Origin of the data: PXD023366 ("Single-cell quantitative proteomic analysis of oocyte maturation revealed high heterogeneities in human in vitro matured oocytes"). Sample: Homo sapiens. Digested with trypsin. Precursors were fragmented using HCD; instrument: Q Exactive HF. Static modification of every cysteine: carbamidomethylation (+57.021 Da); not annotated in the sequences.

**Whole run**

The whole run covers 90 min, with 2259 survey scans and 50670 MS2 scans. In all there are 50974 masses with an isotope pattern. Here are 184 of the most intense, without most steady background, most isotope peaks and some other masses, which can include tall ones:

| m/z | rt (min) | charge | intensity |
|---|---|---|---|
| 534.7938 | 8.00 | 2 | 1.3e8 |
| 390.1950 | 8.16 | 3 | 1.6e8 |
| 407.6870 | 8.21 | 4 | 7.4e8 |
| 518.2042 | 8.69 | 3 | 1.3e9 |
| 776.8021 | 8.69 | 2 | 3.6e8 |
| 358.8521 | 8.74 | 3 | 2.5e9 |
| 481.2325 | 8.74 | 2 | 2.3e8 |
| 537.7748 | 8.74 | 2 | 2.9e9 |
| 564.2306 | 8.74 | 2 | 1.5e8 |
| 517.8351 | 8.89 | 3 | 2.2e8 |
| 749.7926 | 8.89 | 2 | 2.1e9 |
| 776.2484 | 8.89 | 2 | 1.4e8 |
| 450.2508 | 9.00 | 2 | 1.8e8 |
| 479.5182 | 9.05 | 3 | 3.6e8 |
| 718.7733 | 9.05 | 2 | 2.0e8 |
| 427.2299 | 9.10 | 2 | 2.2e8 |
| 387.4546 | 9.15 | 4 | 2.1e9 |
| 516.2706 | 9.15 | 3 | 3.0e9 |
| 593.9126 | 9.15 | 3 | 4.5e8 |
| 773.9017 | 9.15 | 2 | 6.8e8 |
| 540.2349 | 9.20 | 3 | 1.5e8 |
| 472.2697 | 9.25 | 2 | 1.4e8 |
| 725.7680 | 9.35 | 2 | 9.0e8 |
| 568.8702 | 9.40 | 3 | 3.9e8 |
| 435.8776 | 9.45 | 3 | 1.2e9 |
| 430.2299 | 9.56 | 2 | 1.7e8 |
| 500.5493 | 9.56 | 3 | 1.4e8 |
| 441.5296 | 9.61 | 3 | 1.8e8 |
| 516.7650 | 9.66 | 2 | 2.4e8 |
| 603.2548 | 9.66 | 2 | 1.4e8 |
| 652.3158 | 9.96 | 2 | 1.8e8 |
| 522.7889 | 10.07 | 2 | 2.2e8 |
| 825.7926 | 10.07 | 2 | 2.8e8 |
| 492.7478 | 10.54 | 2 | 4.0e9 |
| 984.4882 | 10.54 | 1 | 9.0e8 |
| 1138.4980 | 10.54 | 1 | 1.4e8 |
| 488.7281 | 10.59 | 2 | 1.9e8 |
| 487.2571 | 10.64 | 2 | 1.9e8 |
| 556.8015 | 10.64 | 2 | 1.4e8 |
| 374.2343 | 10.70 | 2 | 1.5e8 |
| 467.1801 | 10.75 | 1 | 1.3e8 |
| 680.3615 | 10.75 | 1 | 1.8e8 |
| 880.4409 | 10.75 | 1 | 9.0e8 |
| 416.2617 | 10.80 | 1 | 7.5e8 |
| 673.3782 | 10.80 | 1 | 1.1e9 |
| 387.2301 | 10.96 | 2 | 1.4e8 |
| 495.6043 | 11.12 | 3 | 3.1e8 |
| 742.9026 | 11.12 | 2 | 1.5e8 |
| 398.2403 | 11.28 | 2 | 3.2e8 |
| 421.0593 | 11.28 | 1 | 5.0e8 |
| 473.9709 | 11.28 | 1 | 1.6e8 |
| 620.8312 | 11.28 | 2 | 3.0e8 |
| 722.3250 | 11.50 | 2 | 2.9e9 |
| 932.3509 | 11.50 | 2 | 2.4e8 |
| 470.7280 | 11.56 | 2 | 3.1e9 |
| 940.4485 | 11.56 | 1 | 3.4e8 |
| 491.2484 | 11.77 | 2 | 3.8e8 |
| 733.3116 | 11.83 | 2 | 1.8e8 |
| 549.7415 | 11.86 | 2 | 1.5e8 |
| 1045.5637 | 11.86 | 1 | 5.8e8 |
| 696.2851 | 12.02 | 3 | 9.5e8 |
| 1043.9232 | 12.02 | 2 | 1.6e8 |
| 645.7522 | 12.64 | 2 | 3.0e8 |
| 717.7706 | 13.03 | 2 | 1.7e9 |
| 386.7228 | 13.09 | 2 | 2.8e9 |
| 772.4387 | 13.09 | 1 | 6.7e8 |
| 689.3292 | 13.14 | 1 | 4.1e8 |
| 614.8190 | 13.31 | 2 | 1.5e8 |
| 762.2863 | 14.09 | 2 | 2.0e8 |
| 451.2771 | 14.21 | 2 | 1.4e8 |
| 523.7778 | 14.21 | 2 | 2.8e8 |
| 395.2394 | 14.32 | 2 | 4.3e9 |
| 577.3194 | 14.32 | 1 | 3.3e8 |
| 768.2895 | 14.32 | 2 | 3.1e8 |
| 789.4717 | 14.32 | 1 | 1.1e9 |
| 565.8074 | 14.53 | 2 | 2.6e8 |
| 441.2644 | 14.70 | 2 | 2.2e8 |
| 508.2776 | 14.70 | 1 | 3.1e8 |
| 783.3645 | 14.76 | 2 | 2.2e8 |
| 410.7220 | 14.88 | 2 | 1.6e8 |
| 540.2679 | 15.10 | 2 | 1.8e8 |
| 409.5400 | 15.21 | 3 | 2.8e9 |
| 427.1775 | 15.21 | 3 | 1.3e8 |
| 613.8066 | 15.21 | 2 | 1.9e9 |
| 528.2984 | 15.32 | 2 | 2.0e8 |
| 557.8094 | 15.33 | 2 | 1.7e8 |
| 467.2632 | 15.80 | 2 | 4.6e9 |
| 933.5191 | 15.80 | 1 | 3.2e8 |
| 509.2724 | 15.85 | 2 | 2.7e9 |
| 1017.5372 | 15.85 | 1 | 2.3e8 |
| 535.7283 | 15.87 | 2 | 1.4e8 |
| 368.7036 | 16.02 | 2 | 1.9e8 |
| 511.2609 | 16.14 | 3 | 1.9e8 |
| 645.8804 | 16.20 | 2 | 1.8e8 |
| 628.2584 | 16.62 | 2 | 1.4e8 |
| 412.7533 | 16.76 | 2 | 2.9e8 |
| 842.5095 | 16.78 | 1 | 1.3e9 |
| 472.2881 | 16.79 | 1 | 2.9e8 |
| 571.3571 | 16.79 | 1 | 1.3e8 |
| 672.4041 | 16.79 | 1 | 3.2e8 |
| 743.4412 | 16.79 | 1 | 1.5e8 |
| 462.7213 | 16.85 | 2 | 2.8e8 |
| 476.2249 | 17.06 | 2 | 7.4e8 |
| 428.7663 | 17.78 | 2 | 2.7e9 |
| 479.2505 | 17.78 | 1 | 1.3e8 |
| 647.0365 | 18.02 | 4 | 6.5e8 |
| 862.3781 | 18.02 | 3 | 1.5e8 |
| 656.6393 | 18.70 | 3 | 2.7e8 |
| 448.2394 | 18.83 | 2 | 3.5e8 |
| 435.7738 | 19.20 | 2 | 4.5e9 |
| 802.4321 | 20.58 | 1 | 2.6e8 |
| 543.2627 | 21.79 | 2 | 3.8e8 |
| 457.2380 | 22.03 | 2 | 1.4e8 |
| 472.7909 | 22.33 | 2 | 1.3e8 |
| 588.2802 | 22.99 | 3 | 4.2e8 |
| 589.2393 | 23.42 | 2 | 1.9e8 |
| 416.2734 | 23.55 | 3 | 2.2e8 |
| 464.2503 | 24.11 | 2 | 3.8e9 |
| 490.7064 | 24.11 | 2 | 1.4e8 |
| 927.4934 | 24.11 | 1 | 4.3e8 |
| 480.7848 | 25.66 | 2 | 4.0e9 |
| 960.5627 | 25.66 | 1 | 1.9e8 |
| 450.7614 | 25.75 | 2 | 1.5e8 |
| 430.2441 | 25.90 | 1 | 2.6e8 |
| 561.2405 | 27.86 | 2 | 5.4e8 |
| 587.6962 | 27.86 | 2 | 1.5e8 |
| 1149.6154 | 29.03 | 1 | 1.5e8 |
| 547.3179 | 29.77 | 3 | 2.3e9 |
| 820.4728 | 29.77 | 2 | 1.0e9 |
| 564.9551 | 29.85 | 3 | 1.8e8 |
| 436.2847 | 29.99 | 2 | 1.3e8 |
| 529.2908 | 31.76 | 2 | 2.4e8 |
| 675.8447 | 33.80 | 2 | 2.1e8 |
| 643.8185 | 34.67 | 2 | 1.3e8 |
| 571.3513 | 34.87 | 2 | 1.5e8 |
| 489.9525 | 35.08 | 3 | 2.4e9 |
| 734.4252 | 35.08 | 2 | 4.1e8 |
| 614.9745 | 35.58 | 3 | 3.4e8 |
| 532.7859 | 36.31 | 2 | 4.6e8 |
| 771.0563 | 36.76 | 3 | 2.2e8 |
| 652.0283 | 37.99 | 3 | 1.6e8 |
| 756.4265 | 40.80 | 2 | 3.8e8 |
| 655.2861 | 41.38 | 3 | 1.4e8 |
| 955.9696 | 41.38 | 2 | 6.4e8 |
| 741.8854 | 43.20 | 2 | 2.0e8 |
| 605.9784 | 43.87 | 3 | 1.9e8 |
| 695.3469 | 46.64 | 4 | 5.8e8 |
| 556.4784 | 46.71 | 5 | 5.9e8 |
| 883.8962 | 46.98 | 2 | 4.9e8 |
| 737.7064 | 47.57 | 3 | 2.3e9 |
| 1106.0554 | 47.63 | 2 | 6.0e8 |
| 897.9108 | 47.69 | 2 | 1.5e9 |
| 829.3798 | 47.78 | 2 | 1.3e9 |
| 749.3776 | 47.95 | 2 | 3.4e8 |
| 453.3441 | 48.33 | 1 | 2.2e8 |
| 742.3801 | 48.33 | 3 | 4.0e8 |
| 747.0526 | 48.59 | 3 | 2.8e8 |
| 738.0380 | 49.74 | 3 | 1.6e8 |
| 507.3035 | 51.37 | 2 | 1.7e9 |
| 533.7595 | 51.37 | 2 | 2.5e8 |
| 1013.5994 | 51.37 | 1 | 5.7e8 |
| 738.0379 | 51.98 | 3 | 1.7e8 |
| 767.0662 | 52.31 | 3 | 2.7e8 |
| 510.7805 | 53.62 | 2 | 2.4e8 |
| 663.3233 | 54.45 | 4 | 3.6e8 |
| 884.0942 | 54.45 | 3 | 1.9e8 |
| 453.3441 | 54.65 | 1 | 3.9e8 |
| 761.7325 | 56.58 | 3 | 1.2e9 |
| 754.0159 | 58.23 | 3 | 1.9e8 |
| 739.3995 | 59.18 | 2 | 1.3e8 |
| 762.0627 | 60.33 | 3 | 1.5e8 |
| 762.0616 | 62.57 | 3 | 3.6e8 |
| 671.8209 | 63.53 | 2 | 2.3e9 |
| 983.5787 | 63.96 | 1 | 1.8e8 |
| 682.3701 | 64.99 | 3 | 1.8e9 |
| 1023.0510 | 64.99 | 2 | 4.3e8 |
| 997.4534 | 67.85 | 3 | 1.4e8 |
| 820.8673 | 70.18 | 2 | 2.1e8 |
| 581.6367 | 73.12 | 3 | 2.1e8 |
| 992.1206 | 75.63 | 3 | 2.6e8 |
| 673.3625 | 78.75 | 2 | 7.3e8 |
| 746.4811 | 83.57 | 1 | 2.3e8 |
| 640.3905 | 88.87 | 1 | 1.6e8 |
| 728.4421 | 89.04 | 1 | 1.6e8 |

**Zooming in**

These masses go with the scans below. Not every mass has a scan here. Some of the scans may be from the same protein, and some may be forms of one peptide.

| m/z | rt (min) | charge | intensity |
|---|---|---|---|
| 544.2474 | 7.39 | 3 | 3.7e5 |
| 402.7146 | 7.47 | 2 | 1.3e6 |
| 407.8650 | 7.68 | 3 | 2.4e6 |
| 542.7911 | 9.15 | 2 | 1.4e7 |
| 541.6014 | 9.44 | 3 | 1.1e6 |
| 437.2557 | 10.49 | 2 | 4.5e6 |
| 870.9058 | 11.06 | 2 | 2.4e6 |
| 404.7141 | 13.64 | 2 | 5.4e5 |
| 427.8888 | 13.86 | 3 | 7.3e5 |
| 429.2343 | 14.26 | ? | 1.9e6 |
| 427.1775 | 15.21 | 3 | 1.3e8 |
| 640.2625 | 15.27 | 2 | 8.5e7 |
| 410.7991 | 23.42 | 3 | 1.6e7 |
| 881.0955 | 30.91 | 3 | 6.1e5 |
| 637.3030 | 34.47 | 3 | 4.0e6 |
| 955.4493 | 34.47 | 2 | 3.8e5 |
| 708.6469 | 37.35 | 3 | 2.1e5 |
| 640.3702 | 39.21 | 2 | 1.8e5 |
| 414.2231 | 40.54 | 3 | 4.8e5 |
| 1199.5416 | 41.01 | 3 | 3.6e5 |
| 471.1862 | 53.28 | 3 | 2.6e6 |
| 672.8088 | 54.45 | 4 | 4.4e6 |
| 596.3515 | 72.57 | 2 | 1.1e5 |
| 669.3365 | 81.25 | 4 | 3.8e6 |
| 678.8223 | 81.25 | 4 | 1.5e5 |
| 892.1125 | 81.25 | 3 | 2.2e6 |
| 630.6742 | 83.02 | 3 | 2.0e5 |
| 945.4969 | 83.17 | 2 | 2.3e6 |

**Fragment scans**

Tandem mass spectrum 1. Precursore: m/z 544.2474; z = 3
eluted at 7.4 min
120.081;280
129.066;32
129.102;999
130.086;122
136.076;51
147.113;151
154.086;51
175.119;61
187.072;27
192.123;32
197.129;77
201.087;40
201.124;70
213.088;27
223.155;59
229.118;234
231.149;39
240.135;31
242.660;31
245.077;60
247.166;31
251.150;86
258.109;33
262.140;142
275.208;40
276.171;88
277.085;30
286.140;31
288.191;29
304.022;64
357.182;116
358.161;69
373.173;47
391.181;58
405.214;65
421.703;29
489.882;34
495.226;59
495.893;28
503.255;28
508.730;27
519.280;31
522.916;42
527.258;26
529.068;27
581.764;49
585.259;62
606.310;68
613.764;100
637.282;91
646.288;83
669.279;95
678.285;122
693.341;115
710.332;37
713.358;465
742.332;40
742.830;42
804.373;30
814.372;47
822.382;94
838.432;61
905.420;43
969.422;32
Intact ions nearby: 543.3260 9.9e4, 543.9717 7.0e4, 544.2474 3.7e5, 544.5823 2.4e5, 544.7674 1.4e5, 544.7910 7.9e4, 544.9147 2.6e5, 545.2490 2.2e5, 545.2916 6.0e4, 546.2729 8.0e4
What each peak is:
y1	147.113
y2	262.140
y3	391.181
y4	519.280
y5	606.310
y6	693.341
y7	822.382
y8	969.422
y10++	585.259
y11++	613.764
y12++	678.285
y13++	742.332
y13+++	495.226
b2	276.171
b3	405.214
y1-H2O	129.102
y1-NH3	130.086
y3-H2O	373.173
y7-H2O	804.373
y8-CH4SO	905.420
y11-CH4SO++	581.764
y12-CH4SO++	646.288
y12-H2O++	669.279
y13-CH4SO++	710.332
prec-CH4SO+++	522.916
int. EGA	258.109
immonium F	120.081
y13++ M+1	742.830
Call: FKEGAEM(ox)ESSKEDK (99%)
From: Nucleotide exchange factor SIL1 (SIL1, Q9H173)

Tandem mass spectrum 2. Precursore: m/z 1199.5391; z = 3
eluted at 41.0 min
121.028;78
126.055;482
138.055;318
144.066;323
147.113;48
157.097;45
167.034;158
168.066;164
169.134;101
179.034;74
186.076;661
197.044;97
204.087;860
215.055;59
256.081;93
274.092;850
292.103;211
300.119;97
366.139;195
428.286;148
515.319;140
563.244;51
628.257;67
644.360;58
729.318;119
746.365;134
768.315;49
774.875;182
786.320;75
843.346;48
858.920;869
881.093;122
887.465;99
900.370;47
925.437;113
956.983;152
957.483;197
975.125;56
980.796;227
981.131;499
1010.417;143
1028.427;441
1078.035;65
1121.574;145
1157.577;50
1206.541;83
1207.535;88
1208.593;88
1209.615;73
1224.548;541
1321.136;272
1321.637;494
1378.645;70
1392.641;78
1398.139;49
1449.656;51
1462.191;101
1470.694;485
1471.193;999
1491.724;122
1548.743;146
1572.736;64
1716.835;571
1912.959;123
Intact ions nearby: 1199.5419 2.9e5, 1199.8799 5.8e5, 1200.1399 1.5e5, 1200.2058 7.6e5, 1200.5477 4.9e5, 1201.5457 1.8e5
What each peak is:
y1	147.113
y4	428.286
y5	515.319
y6	644.360
y8	887.465
y10	1121.574
y14	1491.724
y14++	746.365
y15	1548.743
y15++	774.875
y17	1716.835
y17++	858.920
y19	1912.959
y19++	956.983
y22++	1078.035
y28++	1321.136
y28+++	881.093
y29++	1378.645
b3	300.119
b7	628.257
b9	786.320
b10	843.346
b11	900.370
b12	1028.427
b14	1224.548
b16	1392.641
b17	1449.656
b9-H2O	768.315
b12-H2O	1010.417
b14-H2O	1206.541
a2	157.097
oxonium HexNAc fragment	138.055
oxonium HexNAc fragment	144.066
oxonium HexNAc-2H2O	168.066
oxonium HexNAc-H2O	186.076
oxonium HexNAc	204.087
oxonium NeuAc-H2O	274.092
oxonium NeuAc	292.103
oxonium HexHexNAc	366.139
Y0+++	980.796
Y0++	1470.694
y19++ M+1	957.483
Y0+++ M+1	981.131
b14-H2O M+1	1207.535
y28++ M+1	1321.637
Y0++ M+1	1471.193
Call: SPDPSGSSAGGQPVPAGPGESPHGWESPALK + O-linked sugar of composition HexNAc1Hex1NeuAc1 (+656.228 Da) (site open) (90%)
From: Astacin-like metalloendopeptidase (ASTL, Q6HA08)

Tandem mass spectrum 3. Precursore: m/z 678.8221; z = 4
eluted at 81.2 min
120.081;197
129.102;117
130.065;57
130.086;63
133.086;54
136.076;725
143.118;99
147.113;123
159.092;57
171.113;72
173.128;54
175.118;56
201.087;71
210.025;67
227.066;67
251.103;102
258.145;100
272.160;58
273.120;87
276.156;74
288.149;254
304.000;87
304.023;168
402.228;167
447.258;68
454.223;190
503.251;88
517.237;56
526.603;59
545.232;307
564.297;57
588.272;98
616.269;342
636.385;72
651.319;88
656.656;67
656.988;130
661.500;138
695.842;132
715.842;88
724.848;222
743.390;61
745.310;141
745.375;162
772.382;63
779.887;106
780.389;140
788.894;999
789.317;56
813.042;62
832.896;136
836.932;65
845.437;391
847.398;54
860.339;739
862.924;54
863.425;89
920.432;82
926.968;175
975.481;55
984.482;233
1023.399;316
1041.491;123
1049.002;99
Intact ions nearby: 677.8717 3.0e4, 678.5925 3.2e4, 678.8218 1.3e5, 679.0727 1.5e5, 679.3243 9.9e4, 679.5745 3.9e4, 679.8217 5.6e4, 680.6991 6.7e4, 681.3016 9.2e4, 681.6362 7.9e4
What each peak is: no ion series assigned
Call: unassigned

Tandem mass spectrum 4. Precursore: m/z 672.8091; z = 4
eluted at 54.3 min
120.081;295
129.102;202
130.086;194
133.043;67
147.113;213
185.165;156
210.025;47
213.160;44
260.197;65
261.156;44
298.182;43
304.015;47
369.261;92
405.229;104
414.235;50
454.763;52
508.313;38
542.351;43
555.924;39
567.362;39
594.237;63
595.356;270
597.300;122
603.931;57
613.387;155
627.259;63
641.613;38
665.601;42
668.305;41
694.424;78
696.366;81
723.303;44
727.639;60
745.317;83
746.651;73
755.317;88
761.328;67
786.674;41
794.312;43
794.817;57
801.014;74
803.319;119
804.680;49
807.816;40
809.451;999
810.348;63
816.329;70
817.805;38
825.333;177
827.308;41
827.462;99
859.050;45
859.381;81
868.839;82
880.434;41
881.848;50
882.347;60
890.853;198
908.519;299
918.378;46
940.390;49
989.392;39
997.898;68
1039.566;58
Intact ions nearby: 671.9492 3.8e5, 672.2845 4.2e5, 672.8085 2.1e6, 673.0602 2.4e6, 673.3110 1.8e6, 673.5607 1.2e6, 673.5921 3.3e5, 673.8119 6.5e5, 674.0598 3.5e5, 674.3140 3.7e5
What each peak is: no ion series assigned
Call: no reliable match

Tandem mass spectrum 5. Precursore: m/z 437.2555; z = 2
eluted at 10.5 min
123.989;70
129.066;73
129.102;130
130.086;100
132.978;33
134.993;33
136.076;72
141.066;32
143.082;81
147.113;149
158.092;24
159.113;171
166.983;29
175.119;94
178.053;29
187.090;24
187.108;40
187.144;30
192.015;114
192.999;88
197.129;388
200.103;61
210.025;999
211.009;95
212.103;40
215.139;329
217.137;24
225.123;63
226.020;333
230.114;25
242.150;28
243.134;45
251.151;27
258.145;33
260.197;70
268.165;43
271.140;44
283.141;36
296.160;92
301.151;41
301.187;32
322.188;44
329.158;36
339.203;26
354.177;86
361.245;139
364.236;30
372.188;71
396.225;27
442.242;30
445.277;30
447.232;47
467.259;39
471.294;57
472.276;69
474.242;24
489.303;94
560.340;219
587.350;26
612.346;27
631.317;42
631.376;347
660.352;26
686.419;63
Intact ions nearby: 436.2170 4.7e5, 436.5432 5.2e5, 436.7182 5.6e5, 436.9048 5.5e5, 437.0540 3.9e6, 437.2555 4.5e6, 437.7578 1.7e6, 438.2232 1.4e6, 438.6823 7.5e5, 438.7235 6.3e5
What each peak is:
y1	147.113
y2	260.197
y3	361.245
y4	489.303
y5	560.340
y6	631.376
b2	243.134
y1-H2O	129.102
y1-NH3	130.086
y4-H2O	471.294
y4-NH3	472.276
b2-H2O	225.123
b3-H2O	296.160
a2	215.139
int. AAQ	271.140
int. AQT-H2O	283.141
int. AQT	301.151
int. AAQT	372.188
Call: ELAAQTIK (98%)
From: Inter-alpha-trypsin inhibitor heavy chain H1 (ITIH1, P19827)

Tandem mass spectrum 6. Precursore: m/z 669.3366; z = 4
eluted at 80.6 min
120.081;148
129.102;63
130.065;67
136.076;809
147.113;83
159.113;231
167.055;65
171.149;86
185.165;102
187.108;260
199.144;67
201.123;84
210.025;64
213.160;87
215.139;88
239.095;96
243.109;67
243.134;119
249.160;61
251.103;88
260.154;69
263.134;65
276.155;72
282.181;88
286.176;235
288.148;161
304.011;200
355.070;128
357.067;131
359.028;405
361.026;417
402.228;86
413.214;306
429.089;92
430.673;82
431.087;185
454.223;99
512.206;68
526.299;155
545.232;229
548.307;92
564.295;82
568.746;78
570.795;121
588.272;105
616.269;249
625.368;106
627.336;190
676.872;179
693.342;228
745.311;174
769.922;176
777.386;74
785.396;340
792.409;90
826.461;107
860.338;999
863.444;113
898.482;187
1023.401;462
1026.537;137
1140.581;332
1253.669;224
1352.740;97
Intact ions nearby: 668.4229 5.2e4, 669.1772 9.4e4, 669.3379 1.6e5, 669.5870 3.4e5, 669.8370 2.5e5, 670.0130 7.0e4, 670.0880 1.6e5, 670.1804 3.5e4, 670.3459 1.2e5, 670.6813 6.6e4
What each peak is:
y1	147.113
y2	276.155
y3	413.214
y4	526.299
y5	625.368
y6	785.396
y7	898.482
y8	1026.537
y9	1140.581
y9++	570.795
y10	1253.669
y10++	627.336
y11	1352.740
y11++	676.872
y13++	769.922
y14++	826.461
b2	288.148
b4	545.232
b5	616.269
b6	745.311
b7	860.338
b7++	430.673
b8	1023.401
b8++	512.206
b9++	568.746
y1-H2O	129.102
a2	260.154
a5	588.272
int. SV-CO	159.113
int. VV-CO	171.149
int. VL-CO	185.165
int. SV	187.108
int. VV	199.144
int. LS	201.123
int. VL	213.160
int. NQ	243.109
int. SVV	286.176
immonium Y	136.076
Call: RMPCAEDYLSVVLNQLCVLHEK (99%)
From: Albumin (ALB, P02768)
Further peaks fit a co-eluting peptide: ELLELEALSM(ox)AVESTGTAK/3 at m/z 670.01, with b2 243.134, y6 564.295, y7 693.342, y8 792.409, y9 863.444

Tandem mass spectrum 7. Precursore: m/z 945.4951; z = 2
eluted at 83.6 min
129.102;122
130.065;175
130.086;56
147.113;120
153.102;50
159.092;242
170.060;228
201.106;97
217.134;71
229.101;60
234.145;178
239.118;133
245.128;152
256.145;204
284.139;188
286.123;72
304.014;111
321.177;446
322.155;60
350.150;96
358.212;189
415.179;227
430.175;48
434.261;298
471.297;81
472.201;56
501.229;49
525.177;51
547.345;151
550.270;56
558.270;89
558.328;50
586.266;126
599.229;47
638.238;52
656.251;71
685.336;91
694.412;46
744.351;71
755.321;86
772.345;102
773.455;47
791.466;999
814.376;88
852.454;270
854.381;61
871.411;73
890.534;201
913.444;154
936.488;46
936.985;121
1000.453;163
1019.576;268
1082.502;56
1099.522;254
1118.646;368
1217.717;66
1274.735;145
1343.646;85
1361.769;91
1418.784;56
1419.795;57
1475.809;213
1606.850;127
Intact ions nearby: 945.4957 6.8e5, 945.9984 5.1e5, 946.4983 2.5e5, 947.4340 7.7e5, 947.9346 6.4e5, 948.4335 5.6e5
What each peak is:
y1	147.113
y2	234.145
y3	321.177
y4	434.261
y5	547.345
y6	694.412
y7	791.466
y8	890.534
y9	1019.576
y10	1118.646
y11	1217.717
y12	1274.735
y13	1361.769
y14	1418.784
y15	1475.809
y16	1606.850
y17++	852.454
b2	284.139
b3	415.179
b4	472.201
b8	772.345
b9	871.411
b10	1000.453
b11	1099.522
b13	1343.646
y1-H2O	129.102
y1-NH3	130.086
y7-H2O	773.455
a2	256.145
a8	744.351
prec-H2O++	936.488
prec-NH3++	936.985
int. PM-CO	201.106
int. PF-CO	217.134
int. PM	229.101
int. PF	245.128
int. PMG	286.123
int. PFL	358.212
int. PMGGS	430.175
int. PFLL	471.297
int. PFLLS	558.328
immonium W	159.092
y14 M+1	1419.795
Call: WPMGGSGVVEVPFLLSSK (99%)
From: Astacin-like metalloendopeptidase (ASTL, Q6HA08)

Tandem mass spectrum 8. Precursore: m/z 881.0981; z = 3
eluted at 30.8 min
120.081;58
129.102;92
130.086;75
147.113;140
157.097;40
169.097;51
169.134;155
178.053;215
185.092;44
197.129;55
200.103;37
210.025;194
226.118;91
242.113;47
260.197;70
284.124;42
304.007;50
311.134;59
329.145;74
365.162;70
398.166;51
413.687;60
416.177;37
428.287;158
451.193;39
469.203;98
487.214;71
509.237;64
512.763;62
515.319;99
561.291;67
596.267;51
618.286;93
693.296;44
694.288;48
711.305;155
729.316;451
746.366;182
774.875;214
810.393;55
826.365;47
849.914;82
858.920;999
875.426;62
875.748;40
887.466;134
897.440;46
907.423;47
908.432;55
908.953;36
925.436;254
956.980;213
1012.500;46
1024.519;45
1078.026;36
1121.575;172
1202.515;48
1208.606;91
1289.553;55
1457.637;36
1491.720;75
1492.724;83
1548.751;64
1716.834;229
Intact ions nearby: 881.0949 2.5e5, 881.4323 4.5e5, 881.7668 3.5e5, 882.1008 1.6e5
What each peak is:
y1	147.113
y2	260.197
y4	428.287
y5	515.319
y8	887.466
y9	1024.519
y9++	512.763
y10	1121.575
y10++	561.291
y11	1208.606
y14	1491.720
y14++	746.366
y15	1548.751
y15++	774.875
y16++	810.393
y17	1716.834
y17++	858.920
y19++	956.980
y22++	1078.026
b2	185.092
b3	242.113
b4	329.145
b5	416.177
b6	487.214
b9	729.316
b10	826.365
b11	925.436
y1-H2O	129.102
y1-NH3	130.086
y17-H2O++	849.914
y20-NH3++	1012.500
b4-H2O	311.134
b5-H2O	398.166
b6-H2O	469.203
b9-H2O	711.305
b11-H2O	907.423
a2	157.097
a11	897.440
int. PA	169.097
int. PV-CO	169.134
int. PV	197.129
int. QP	226.118
int. PGE	284.124
int. ESPH	451.193
int. PAGPGE	509.237
y14 M+1	1492.724
Call: PSGSSAGGQPVPAGPGESPHGWESPALK (99%)
From: Astacin-like metalloendopeptidase (ASTL, Q6HA08)

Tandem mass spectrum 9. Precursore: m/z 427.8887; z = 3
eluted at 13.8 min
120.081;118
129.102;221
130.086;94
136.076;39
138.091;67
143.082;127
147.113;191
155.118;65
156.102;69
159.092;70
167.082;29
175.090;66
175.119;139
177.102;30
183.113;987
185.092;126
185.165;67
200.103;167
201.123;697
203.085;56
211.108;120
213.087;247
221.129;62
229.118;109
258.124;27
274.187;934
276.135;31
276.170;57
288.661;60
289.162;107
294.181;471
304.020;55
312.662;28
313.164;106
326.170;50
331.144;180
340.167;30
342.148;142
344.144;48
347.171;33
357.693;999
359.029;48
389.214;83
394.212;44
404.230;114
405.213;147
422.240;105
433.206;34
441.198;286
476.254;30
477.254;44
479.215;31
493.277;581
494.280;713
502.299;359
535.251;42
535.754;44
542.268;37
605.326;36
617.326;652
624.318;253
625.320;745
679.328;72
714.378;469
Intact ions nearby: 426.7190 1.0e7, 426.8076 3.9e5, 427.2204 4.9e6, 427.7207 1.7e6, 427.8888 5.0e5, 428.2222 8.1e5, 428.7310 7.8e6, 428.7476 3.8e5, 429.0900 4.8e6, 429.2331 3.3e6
What each peak is:
y1	175.119
y2	276.170
y4	542.268
y5	679.328
y5++	340.167
y6++	433.206
y8++	535.251
a2	185.165
immonium F	120.081
immonium W	159.092
y8++ M+1	535.754
Call: VLGFWHEHTR (70%)
From: Astacin-like metalloendopeptidase (ASTL, Q6HA08) (or a close relative), if the peptide is right

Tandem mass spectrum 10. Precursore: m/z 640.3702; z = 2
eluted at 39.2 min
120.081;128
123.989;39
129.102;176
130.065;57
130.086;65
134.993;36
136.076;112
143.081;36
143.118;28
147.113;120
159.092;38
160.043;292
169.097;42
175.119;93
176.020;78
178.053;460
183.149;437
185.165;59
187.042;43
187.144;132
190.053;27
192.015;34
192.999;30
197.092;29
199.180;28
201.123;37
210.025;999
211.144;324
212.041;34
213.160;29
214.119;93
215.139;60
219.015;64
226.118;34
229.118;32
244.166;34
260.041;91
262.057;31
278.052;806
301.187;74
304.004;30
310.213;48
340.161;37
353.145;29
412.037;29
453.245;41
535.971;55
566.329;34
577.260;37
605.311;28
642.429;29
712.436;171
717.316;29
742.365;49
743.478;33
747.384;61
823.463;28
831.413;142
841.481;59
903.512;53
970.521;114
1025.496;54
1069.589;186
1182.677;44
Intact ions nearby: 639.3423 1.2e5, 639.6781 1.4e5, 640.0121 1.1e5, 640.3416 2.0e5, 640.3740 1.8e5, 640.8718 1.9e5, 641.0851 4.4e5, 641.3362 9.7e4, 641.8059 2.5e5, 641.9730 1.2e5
What each peak is:
y1	147.113
y6	712.436
y7	841.481
y8	970.521
y9	1069.589
y10	1182.677
b2	211.144
b3	310.213
y1-H2O	129.102
y1-NH3	130.086
y7-H2O	823.463
a2	183.149
int. PQN	340.161
int. PQNL	453.245
int. PQNLI	566.329
Call: PLVEEPQNLIK (99%)
From: Albumin (ALB, P02768)

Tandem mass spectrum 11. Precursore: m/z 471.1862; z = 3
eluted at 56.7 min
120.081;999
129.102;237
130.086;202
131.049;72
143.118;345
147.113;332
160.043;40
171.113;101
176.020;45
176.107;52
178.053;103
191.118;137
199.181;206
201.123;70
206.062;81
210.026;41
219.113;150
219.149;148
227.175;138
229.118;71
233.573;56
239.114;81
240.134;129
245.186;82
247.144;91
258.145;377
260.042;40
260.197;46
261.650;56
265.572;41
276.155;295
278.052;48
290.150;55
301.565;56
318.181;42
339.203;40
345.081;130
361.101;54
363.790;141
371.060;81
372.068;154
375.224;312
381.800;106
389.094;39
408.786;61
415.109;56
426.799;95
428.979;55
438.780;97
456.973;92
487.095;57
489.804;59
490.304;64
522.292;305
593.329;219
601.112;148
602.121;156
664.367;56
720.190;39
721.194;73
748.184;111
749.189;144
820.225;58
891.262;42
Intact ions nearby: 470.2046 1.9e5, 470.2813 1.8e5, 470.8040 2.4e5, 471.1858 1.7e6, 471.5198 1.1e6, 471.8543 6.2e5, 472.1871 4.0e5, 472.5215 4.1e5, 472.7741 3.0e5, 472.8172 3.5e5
What each peak is:
y1	147.113
y2	276.155
y3	375.224
y4	522.292
y4++	261.650
y5	593.329
y6	664.367
b2	171.113
b5	601.112
b6	748.184
y1-H2O	129.102
y1-NH3	130.086
y2-H2O	258.145
a2	143.118
a3	290.150
a6	720.190
int. FA-CO	191.118
int. VE-CO	201.123
int. FA	219.113
int. FV-CO	219.149
int. VE	229.118
int. FV	247.144
int. AFV	318.181
immonium F	120.081
Call: AVM(ox)DDFAAFVEK + an iron(III) ion in place of three protons (+52.911 Da) (site open) (90%)
From: Albumin (ALB, P02768)

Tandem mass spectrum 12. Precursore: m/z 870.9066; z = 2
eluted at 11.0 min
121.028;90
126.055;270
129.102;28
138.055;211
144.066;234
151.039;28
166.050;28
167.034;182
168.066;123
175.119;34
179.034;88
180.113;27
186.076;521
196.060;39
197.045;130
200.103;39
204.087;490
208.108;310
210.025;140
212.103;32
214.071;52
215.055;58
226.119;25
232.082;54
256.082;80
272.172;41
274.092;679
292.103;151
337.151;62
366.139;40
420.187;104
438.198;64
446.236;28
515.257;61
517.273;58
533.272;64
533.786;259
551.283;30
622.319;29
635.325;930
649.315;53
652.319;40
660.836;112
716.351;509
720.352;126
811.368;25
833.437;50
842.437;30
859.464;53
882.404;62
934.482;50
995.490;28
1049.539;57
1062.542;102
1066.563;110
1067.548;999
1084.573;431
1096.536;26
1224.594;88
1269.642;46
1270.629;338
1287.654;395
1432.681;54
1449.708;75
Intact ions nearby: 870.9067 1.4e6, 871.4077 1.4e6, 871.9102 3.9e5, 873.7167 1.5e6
What each peak is:
y1	175.119
y2	272.172
y4	446.236
y5	517.273
y8	859.464
b2	226.119
y8-NH3	842.437
b2-H2O	208.108
b3-NH3	337.151
b4-NH3	438.198
b5-NH3	551.283
b6-NH3	622.319
oxonium HexNAc fragment	138.055
oxonium HexNAc fragment	144.066
oxonium HexNAc-2H2O	168.066
oxonium HexNAc-H2O	186.076
oxonium HexNAc	204.087
oxonium NeuAc-H2O	274.092
oxonium NeuAc	292.103
oxonium HexHexNAc	366.139
Y0	1084.573
Y1	1287.654
Call: QPQTLASSPR with O-linked sugar of composition HexNAc1Hex1NeuAc1 (+656.228 Da) (unlocalised) (90%)
From: Astacin-like metalloendopeptidase (ASTL, Q6HA08)

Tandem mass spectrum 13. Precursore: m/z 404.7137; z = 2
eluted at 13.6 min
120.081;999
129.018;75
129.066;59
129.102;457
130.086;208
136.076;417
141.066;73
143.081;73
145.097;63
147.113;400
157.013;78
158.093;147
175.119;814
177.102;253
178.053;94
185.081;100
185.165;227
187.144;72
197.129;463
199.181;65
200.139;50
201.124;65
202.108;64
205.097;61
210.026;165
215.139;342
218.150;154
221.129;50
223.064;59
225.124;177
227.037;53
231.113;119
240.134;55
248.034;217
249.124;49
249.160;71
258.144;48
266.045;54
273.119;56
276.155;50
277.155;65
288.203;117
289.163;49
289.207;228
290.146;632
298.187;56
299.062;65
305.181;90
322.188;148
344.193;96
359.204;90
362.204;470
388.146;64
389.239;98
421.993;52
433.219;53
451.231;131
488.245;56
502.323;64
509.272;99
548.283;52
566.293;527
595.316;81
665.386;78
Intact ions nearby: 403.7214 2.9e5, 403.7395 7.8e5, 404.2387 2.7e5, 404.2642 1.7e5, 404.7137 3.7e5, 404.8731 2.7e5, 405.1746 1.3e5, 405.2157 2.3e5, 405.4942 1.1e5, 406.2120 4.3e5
What each peak is:
y1	147.113
y2	218.150
y3	305.181
y4	362.204
y5	509.272
y6	566.293
y1-H2O	129.102
y1-NH3	130.086
y2-H2O	200.139
y2-NH3	201.124
y4-H2O	344.193
y6-H2O	548.283
b2-H2O	225.124
a2	215.139
immonium F	120.081
Call: ELGFGSAK (99%)
From: Lysyl oxidase homolog 2 (LOXL2, Q9Y4K0)

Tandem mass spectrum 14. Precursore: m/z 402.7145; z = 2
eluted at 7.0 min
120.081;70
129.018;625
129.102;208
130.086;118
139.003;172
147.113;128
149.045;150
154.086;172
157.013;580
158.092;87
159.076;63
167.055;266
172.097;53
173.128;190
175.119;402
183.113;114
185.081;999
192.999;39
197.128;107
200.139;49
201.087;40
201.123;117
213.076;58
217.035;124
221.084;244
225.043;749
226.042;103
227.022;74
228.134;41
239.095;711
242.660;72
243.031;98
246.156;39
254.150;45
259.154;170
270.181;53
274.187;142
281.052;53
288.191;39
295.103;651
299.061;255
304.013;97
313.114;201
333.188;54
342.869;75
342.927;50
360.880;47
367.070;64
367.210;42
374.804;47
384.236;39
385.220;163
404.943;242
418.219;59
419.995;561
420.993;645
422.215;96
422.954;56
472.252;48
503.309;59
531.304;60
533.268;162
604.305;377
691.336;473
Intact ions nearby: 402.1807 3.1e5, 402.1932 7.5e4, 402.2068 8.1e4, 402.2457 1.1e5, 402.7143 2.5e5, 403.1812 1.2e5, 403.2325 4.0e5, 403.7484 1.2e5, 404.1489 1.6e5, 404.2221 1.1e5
What each peak is:
y1	175.119
y2	246.156
y3	333.188
y5	533.268
y6	604.305
y7	691.336
b2	201.123
y1-NH3	158.092
b2-H2O	183.113
b3-H2O	254.150
a2	173.128
Call: LSAEASAR (99%)
From: Astacin-like metalloendopeptidase (ASTL, Q6HA08)

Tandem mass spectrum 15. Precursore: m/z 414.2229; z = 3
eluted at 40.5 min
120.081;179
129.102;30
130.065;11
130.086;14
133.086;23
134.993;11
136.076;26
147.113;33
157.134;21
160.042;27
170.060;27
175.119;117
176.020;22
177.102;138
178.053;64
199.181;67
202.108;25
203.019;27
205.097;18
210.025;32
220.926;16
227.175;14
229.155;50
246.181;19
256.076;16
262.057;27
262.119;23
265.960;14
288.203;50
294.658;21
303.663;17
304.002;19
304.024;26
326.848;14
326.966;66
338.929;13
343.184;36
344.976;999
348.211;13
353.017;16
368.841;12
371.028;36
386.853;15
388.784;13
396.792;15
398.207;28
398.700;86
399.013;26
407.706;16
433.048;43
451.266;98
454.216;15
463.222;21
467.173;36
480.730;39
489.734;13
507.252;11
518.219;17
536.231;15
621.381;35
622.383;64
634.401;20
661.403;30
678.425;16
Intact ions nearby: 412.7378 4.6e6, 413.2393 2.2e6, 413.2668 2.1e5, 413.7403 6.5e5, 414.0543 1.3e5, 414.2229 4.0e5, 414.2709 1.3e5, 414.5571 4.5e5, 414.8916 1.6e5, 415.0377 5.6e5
What each peak is:
y1	175.119
y2	288.203
y5	661.403
b2	205.097
a2	177.102
immonium F	120.081
immonium Y	136.076
Call: GFSCKPYLIR (90%)
From: Zinc finger protein 589 (ZNF589, Q86UQ0)

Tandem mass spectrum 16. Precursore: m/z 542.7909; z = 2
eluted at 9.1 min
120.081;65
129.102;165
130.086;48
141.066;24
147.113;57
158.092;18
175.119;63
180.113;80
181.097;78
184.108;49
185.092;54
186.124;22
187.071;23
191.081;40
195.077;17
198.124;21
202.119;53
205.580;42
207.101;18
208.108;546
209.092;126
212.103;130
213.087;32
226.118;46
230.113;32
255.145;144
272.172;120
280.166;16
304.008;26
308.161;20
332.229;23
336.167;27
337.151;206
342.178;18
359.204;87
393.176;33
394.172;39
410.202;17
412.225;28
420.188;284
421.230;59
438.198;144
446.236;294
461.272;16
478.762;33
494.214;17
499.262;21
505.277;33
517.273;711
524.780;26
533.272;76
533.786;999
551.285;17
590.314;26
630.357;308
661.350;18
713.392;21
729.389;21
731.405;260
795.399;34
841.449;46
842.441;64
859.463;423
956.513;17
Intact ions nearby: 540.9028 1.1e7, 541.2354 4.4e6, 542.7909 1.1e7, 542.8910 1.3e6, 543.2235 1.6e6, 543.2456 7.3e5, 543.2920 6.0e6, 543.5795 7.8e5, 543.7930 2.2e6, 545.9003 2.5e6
What each peak is:
y1	175.119
y2	272.172
y3	359.204
y4	446.236
y5	517.273
y6	630.357
y7	731.405
y8	859.463
y9	956.513
y9++	478.762
b2	226.118
y1-NH3	158.092
y2-NH3	255.145
y3-NH3	342.178
y5-H2O	499.262
y7-H2O	713.392
y8-H2O	841.449
y8-NH3	842.441
y8-H2O++	421.230
b2-H2O	208.108
b2-NH3	209.092
b3-H2O	336.167
b3-NH3	337.151
b4-NH3	438.198
b5-NH3	551.285
b8-H2O	795.399
a2	198.124
prec-H2O++	533.786
int. SP	185.092
int. QT-CO	202.119
int. QT-H2O	212.103
int. QT	230.113
Call: QPQTLASSPR (99%)
From: Astacin-like metalloendopeptidase (ASTL, Q6HA08)

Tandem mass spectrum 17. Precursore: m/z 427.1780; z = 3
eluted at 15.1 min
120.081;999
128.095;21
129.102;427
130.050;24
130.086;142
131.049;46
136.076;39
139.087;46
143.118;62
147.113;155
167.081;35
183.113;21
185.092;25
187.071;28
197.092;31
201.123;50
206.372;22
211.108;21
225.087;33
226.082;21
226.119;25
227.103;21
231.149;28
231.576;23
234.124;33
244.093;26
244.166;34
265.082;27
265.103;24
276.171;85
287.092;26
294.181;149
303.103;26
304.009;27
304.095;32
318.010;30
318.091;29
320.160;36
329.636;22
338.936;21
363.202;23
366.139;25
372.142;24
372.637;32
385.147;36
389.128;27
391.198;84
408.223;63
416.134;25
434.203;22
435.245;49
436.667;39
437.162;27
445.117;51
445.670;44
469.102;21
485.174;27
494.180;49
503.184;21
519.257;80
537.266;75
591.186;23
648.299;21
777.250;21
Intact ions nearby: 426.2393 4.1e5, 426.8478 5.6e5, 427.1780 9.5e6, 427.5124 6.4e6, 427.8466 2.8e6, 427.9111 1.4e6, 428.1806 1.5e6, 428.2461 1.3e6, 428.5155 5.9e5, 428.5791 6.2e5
What each peak is:
y1	147.113
y2	294.181
y3	408.223
y4	537.266
b2	276.171
y1-H2O	129.102
y1-NH3	130.086
y3-NH3	391.198
y4-H2O	519.257
y5-H2O	648.299
int. GE	187.071
int. EN-H2O	226.082
int. EN	244.093
immonium F	120.081
Call: FKDLGEENFK, carrying an iron(III) ion in place of three protons (+52.911 Da) at an undetermined site (90%)
From: Albumin (ALB, P02768)

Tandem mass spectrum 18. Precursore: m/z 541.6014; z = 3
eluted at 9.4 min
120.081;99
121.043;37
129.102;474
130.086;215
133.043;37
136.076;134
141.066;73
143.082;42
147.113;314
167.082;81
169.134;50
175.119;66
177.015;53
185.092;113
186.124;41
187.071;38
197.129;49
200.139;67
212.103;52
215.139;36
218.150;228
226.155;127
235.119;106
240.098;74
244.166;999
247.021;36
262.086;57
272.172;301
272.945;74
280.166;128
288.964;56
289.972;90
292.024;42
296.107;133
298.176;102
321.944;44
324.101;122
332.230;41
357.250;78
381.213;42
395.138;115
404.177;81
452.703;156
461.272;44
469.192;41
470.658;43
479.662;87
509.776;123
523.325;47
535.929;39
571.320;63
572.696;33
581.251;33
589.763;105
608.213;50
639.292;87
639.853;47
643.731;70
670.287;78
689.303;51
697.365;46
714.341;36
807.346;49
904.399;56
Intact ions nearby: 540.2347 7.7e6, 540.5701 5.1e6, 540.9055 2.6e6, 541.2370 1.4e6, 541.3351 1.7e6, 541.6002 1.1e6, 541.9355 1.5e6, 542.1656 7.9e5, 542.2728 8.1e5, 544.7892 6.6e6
What each peak is:
y1	147.113
y2	218.150
y10++	571.320
y11++	639.853
y12++	697.365
b8++	469.192
b10++	589.763
b11++	639.292
y1-H2O	129.102
y1-NH3	130.086
y2-H2O	200.139
b10-NH3++	581.251
prec-NH3+++	535.929
Call: DNDHSRPDIQVQAK (99%)
From: Probable arginine--tRNA ligase, mitochondrial (RARS2, Q5T160)

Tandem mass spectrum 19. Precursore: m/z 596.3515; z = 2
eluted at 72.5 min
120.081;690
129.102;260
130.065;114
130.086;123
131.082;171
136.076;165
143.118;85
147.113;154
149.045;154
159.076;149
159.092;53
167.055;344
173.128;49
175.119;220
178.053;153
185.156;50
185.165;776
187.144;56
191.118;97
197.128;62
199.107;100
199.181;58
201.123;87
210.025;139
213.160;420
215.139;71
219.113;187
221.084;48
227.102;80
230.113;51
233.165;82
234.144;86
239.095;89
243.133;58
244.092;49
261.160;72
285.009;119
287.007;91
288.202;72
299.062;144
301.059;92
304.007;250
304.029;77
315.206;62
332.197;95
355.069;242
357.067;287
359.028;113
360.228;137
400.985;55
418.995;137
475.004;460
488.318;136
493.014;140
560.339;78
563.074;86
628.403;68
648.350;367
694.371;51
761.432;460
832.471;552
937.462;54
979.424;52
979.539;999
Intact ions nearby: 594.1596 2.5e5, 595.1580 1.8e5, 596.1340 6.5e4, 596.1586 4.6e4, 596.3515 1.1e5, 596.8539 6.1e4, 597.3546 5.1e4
What each peak is:
y1	175.119
y2	288.202
y4	488.318
y5	648.350
y6	761.432
y7	832.471
y8	979.539
b2	213.160
b3	360.228
a2	185.165
int. SL-CO	173.128
int. FA-CO	191.118
int. SL	201.123
int. FA	219.113
int. LF-CO	233.165
int. LF	261.160
int. LFA	332.197
immonium F	120.081
Call: VLFALCSLLR (99%)
From: Nucleotide exchange factor SIL1 (SIL1, Q9H173)

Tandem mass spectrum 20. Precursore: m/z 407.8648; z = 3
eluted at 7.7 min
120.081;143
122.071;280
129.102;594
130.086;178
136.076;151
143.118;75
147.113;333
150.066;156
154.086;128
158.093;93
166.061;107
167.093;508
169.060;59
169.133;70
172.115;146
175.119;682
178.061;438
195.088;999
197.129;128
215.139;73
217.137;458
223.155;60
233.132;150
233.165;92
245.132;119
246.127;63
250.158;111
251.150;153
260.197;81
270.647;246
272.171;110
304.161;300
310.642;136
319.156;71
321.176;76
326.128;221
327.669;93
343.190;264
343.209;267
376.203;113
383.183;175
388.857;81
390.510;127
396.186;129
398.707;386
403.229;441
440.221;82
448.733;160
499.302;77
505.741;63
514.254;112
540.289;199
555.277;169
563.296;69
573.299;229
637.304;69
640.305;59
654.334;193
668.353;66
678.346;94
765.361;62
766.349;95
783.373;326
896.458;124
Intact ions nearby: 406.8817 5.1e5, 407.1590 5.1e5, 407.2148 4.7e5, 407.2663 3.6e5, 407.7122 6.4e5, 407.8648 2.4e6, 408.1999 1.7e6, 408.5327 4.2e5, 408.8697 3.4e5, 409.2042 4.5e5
What each peak is:
y1	175.119
y2	304.161
y3	403.229
y4	540.289
y4++	270.647
y5	654.334
y5++	327.669
y6	783.373
y7	896.458
y7++	448.733
y8++	514.254
y9+++	388.857
b2	195.088
b3	326.128
y1-NH3	158.093
y5-NH3	637.304
y5-NH3++	319.156
y6-H2O	765.361
y6-NH3	766.349
y6-H2O++	383.183
y7-NH3++	440.221
y8-NH3++	505.741
a2	167.093
int. ML-CO	217.137
int. ML	245.132
Call: GHMLENHVER (99%)
From: Inter-alpha-trypsin inhibitor heavy chain H1 (ITIH1, P19827)

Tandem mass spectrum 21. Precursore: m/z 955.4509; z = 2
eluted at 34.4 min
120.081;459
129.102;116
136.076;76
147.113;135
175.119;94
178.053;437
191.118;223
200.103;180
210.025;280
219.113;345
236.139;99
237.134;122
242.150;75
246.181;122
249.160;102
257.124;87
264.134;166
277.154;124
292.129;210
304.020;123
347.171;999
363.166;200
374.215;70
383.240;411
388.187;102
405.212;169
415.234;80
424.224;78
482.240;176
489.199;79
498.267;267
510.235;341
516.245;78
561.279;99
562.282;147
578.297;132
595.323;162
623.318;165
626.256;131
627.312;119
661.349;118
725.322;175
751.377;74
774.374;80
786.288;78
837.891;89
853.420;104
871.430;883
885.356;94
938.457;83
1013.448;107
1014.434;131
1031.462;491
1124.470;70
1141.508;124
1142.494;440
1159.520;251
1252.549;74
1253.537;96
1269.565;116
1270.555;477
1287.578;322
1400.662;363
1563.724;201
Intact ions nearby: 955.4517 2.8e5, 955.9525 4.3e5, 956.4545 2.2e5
What each peak is:
y1	147.113
y2	246.181
y3	383.240
y4	498.267
y5	627.312
y6	774.374
y7	871.430
y8	1031.462
y9	1159.520
y10	1287.578
y11	1400.662
y12	1563.724
b2	219.113
b3	347.171
b4	510.235
b5	623.318
b6	751.377
y1-H2O	129.102
y7-H2O	853.420
y8-H2O	1013.448
y8-NH3	1014.434
y9-H2O	1141.508
y9-NH3	1142.494
y10-H2O	1269.565
y10-NH3	1270.555
y13-NH3++	837.891
a2	191.118
a4	482.240
a5	595.323
int. AQ	200.103
int. HV	237.134
int. LQ	242.150
int. YL-CO	249.160
int. QQ	257.124
int. QY-CO	264.134
int. YL	277.154
int. QY	292.129
int. AQY	363.166
int. QYL	405.212
int. PFED	489.199
int. PFEDH	626.256
int. PFEDHV	725.322
immonium F	120.081
immonium Y	136.076
Call: FAQYLQQCPFEDHVK (99%)
From: Albumin (ALB, P02768)

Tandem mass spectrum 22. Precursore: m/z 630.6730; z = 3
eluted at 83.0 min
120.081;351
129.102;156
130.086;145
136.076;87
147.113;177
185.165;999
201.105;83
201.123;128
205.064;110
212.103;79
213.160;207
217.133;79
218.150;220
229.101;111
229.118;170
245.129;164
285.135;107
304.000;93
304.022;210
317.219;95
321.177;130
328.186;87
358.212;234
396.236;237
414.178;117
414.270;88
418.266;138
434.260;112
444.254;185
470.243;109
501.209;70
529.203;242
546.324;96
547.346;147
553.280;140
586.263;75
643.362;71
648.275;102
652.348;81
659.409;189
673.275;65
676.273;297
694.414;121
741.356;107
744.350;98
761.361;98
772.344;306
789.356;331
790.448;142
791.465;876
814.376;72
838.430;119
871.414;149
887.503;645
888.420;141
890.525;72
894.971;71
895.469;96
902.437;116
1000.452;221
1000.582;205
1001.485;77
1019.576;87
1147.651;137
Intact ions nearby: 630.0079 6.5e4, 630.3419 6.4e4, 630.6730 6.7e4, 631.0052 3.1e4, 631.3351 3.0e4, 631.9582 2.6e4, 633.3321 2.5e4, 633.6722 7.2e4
The same neutral mass as scan 7, at another charge. Recurring here: that scan's y1, y3, y4, y5, y6, y7, y8 and y9.
What each peak is:
y1	147.113
y3	321.177
y4	434.260
y5	547.346
y6	694.414
y7	791.465
y7++	396.236
y8	890.525
y9	1019.576
b7	673.275
b8	772.344
b9	871.414
b10	1000.452
y1-H2O	129.102
y1-NH3	130.086
a8	744.350
int. PFL	358.212
immonium F	120.081
Call: WPMGGSGVVEVPFLLSSK (90%)
From: Astacin-like metalloendopeptidase (ASTL, Q6HA08)
Further peaks fit a co-eluting peptide: VLDFEHFLPMLQTVAK/3 at m/z 630.01, with b2 213.160, y2 218.150, y3 317.219, b3 328.186, y4 418.266, y5 546.324, y6 659.409, b6 741.356, y7 790.448, y8 887.503, b7 888.420, y9 1000.582, y10 1147.651

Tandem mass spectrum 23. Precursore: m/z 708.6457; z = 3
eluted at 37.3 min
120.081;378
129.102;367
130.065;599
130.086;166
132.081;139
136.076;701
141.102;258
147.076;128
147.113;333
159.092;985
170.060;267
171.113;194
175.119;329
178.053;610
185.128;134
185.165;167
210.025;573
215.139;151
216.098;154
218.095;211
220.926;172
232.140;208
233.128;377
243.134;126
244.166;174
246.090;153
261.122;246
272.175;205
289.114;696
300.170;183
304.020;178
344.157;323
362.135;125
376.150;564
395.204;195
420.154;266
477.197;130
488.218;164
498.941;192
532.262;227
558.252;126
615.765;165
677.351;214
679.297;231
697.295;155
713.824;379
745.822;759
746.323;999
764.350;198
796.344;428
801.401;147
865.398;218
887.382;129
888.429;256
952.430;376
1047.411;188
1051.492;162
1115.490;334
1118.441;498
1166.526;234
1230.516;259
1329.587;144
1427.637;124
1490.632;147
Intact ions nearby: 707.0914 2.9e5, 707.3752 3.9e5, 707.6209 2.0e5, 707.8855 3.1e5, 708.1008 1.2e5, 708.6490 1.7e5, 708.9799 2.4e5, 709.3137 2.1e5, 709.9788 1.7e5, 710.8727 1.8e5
What each peak is:
y1	175.119
y2	232.140
y3	395.204
y4	532.262
y5	679.297
y7	865.398
y8	952.430
y9	1115.490
y9++	558.252
y10	1230.516
y10++	615.765
y11++	697.295
y12	1490.632
y12++	745.822
y13++	796.344
b3	289.114
b4	420.154
y7-CH4SO	801.401
y8-CH4SO	888.429
y9-CH4SO	1051.492
y10-CH4SO	1166.526
y11-CH4SO	1329.587
y12-CH4SO++	713.824
y13-CH4SO++	764.350
a2	147.076
a3	261.122
int. PYD	376.150
int. TPYD	477.197
immonium Y	136.076
y12++ M+1	746.323
Call: SSNMLTPYDYSSVM(ox)HYGR (99%)
From: Astacin-like metalloendopeptidase (ASTL, Q6HA08)

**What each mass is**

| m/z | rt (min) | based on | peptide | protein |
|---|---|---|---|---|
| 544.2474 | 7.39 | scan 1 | FKEGAEM(ox)ESSKEDK | SIL1 |
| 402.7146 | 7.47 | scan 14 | LSAEASAR | ASTL |
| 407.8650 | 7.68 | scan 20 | GHMLENHVER | ITIH1 |
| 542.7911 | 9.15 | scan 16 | QPQTLASSPR | ASTL |
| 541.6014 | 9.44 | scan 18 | DNDHSRPDIQVQAK | RARS2 |
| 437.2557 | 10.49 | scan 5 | ELAAQTIK | ITIH1 |
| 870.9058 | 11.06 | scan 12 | QPQTLASSPR plus O-linked sugar of composition HexNAc1Hex1NeuAc1 (+656.228 Da), site not determined | ASTL |
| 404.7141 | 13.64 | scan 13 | ELGFGSAK | LOXL2 |
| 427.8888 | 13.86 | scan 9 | VLGFWHEHTR (uncertain) | ASTL (or a close relative), if the peptide is right |
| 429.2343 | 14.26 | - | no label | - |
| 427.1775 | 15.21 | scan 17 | FKDLGEENFK, carrying an iron(III) ion in place of three protons (+52.911 Da) at an undetermined site | ALB |
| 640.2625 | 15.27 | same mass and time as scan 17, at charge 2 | FKDLGEENFK with an iron(III) ion in place of three protons (+52.911 Da) (unlocalised) | ALB |
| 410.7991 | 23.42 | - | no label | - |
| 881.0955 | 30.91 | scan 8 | PSGSSAGGQPVPAGPGESPHGWESPALK | ASTL |
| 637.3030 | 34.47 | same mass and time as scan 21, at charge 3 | FAQYLQQCPFEDHVK | ALB |
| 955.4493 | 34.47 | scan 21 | FAQYLQQCPFEDHVK | ALB |
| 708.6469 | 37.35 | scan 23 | SSNMLTPYDYSSVM(ox)HYGR | ASTL |
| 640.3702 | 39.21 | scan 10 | PLVEEPQNLIK | ALB |
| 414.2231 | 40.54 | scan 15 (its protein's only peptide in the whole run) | GFSCKPYLIR | ZNF589 (rests on one peptide) |
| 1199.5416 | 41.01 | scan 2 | SPDPSGSSAGGQPVPAGPGESPHGWESPALK, carrying O-linked sugar of composition HexNAc1Hex1NeuAc1 (+656.228 Da) at an undetermined site | ASTL |
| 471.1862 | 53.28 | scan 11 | AVM(ox)DDFAAFVEK with an iron(III) ion in place of three protons (+52.911 Da) (unlocalised) | ALB |
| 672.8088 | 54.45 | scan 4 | no label | - |
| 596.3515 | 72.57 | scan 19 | VLFALCSLLR | SIL1 |
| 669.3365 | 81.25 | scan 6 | RMPCAEDYLSVVLNQLCVLHEK | ALB |
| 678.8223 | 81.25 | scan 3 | no label | - |
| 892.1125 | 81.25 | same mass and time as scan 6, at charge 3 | RMPCAEDYLSVVLNQLCVLHEK | ALB |
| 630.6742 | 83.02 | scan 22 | WPMGGSGVVEVPFLLSSK | ASTL |
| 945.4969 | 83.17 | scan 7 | WPMGGSGVVEVPFLLSSK | ASTL |

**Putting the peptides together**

- Scans 1 and 19: 2 peptides of Nucleotide exchange factor SIL1 (SIL1, Q9H173). These scans cover residues 138-151 and 289-298 of its 461 residues.
- Scans 2, 7, 8, 12, 14, 16, 22 and 23: 6 peptides of Astacin-like metalloendopeptidase (ASTL, Q6HA08). These scans cover residues 94-111, 223-240, 322-352 and 354-371 of its 431 residues. Scan 9 may belong here too.
- Scans 5 and 20: 2 peptides of Inter-alpha-trypsin inhibitor heavy chain H1 (ITIH1, P19827). These scans cover residues 215-222 and 555-564 of its 911 residues.
- Scans 6, 10, 11, 17 and 21: 5 peptides of Albumin (ALB, P02768). These scans cover residues 35-44, 51-65, 403-413, 469-490 and 570-581 of its 609 residues.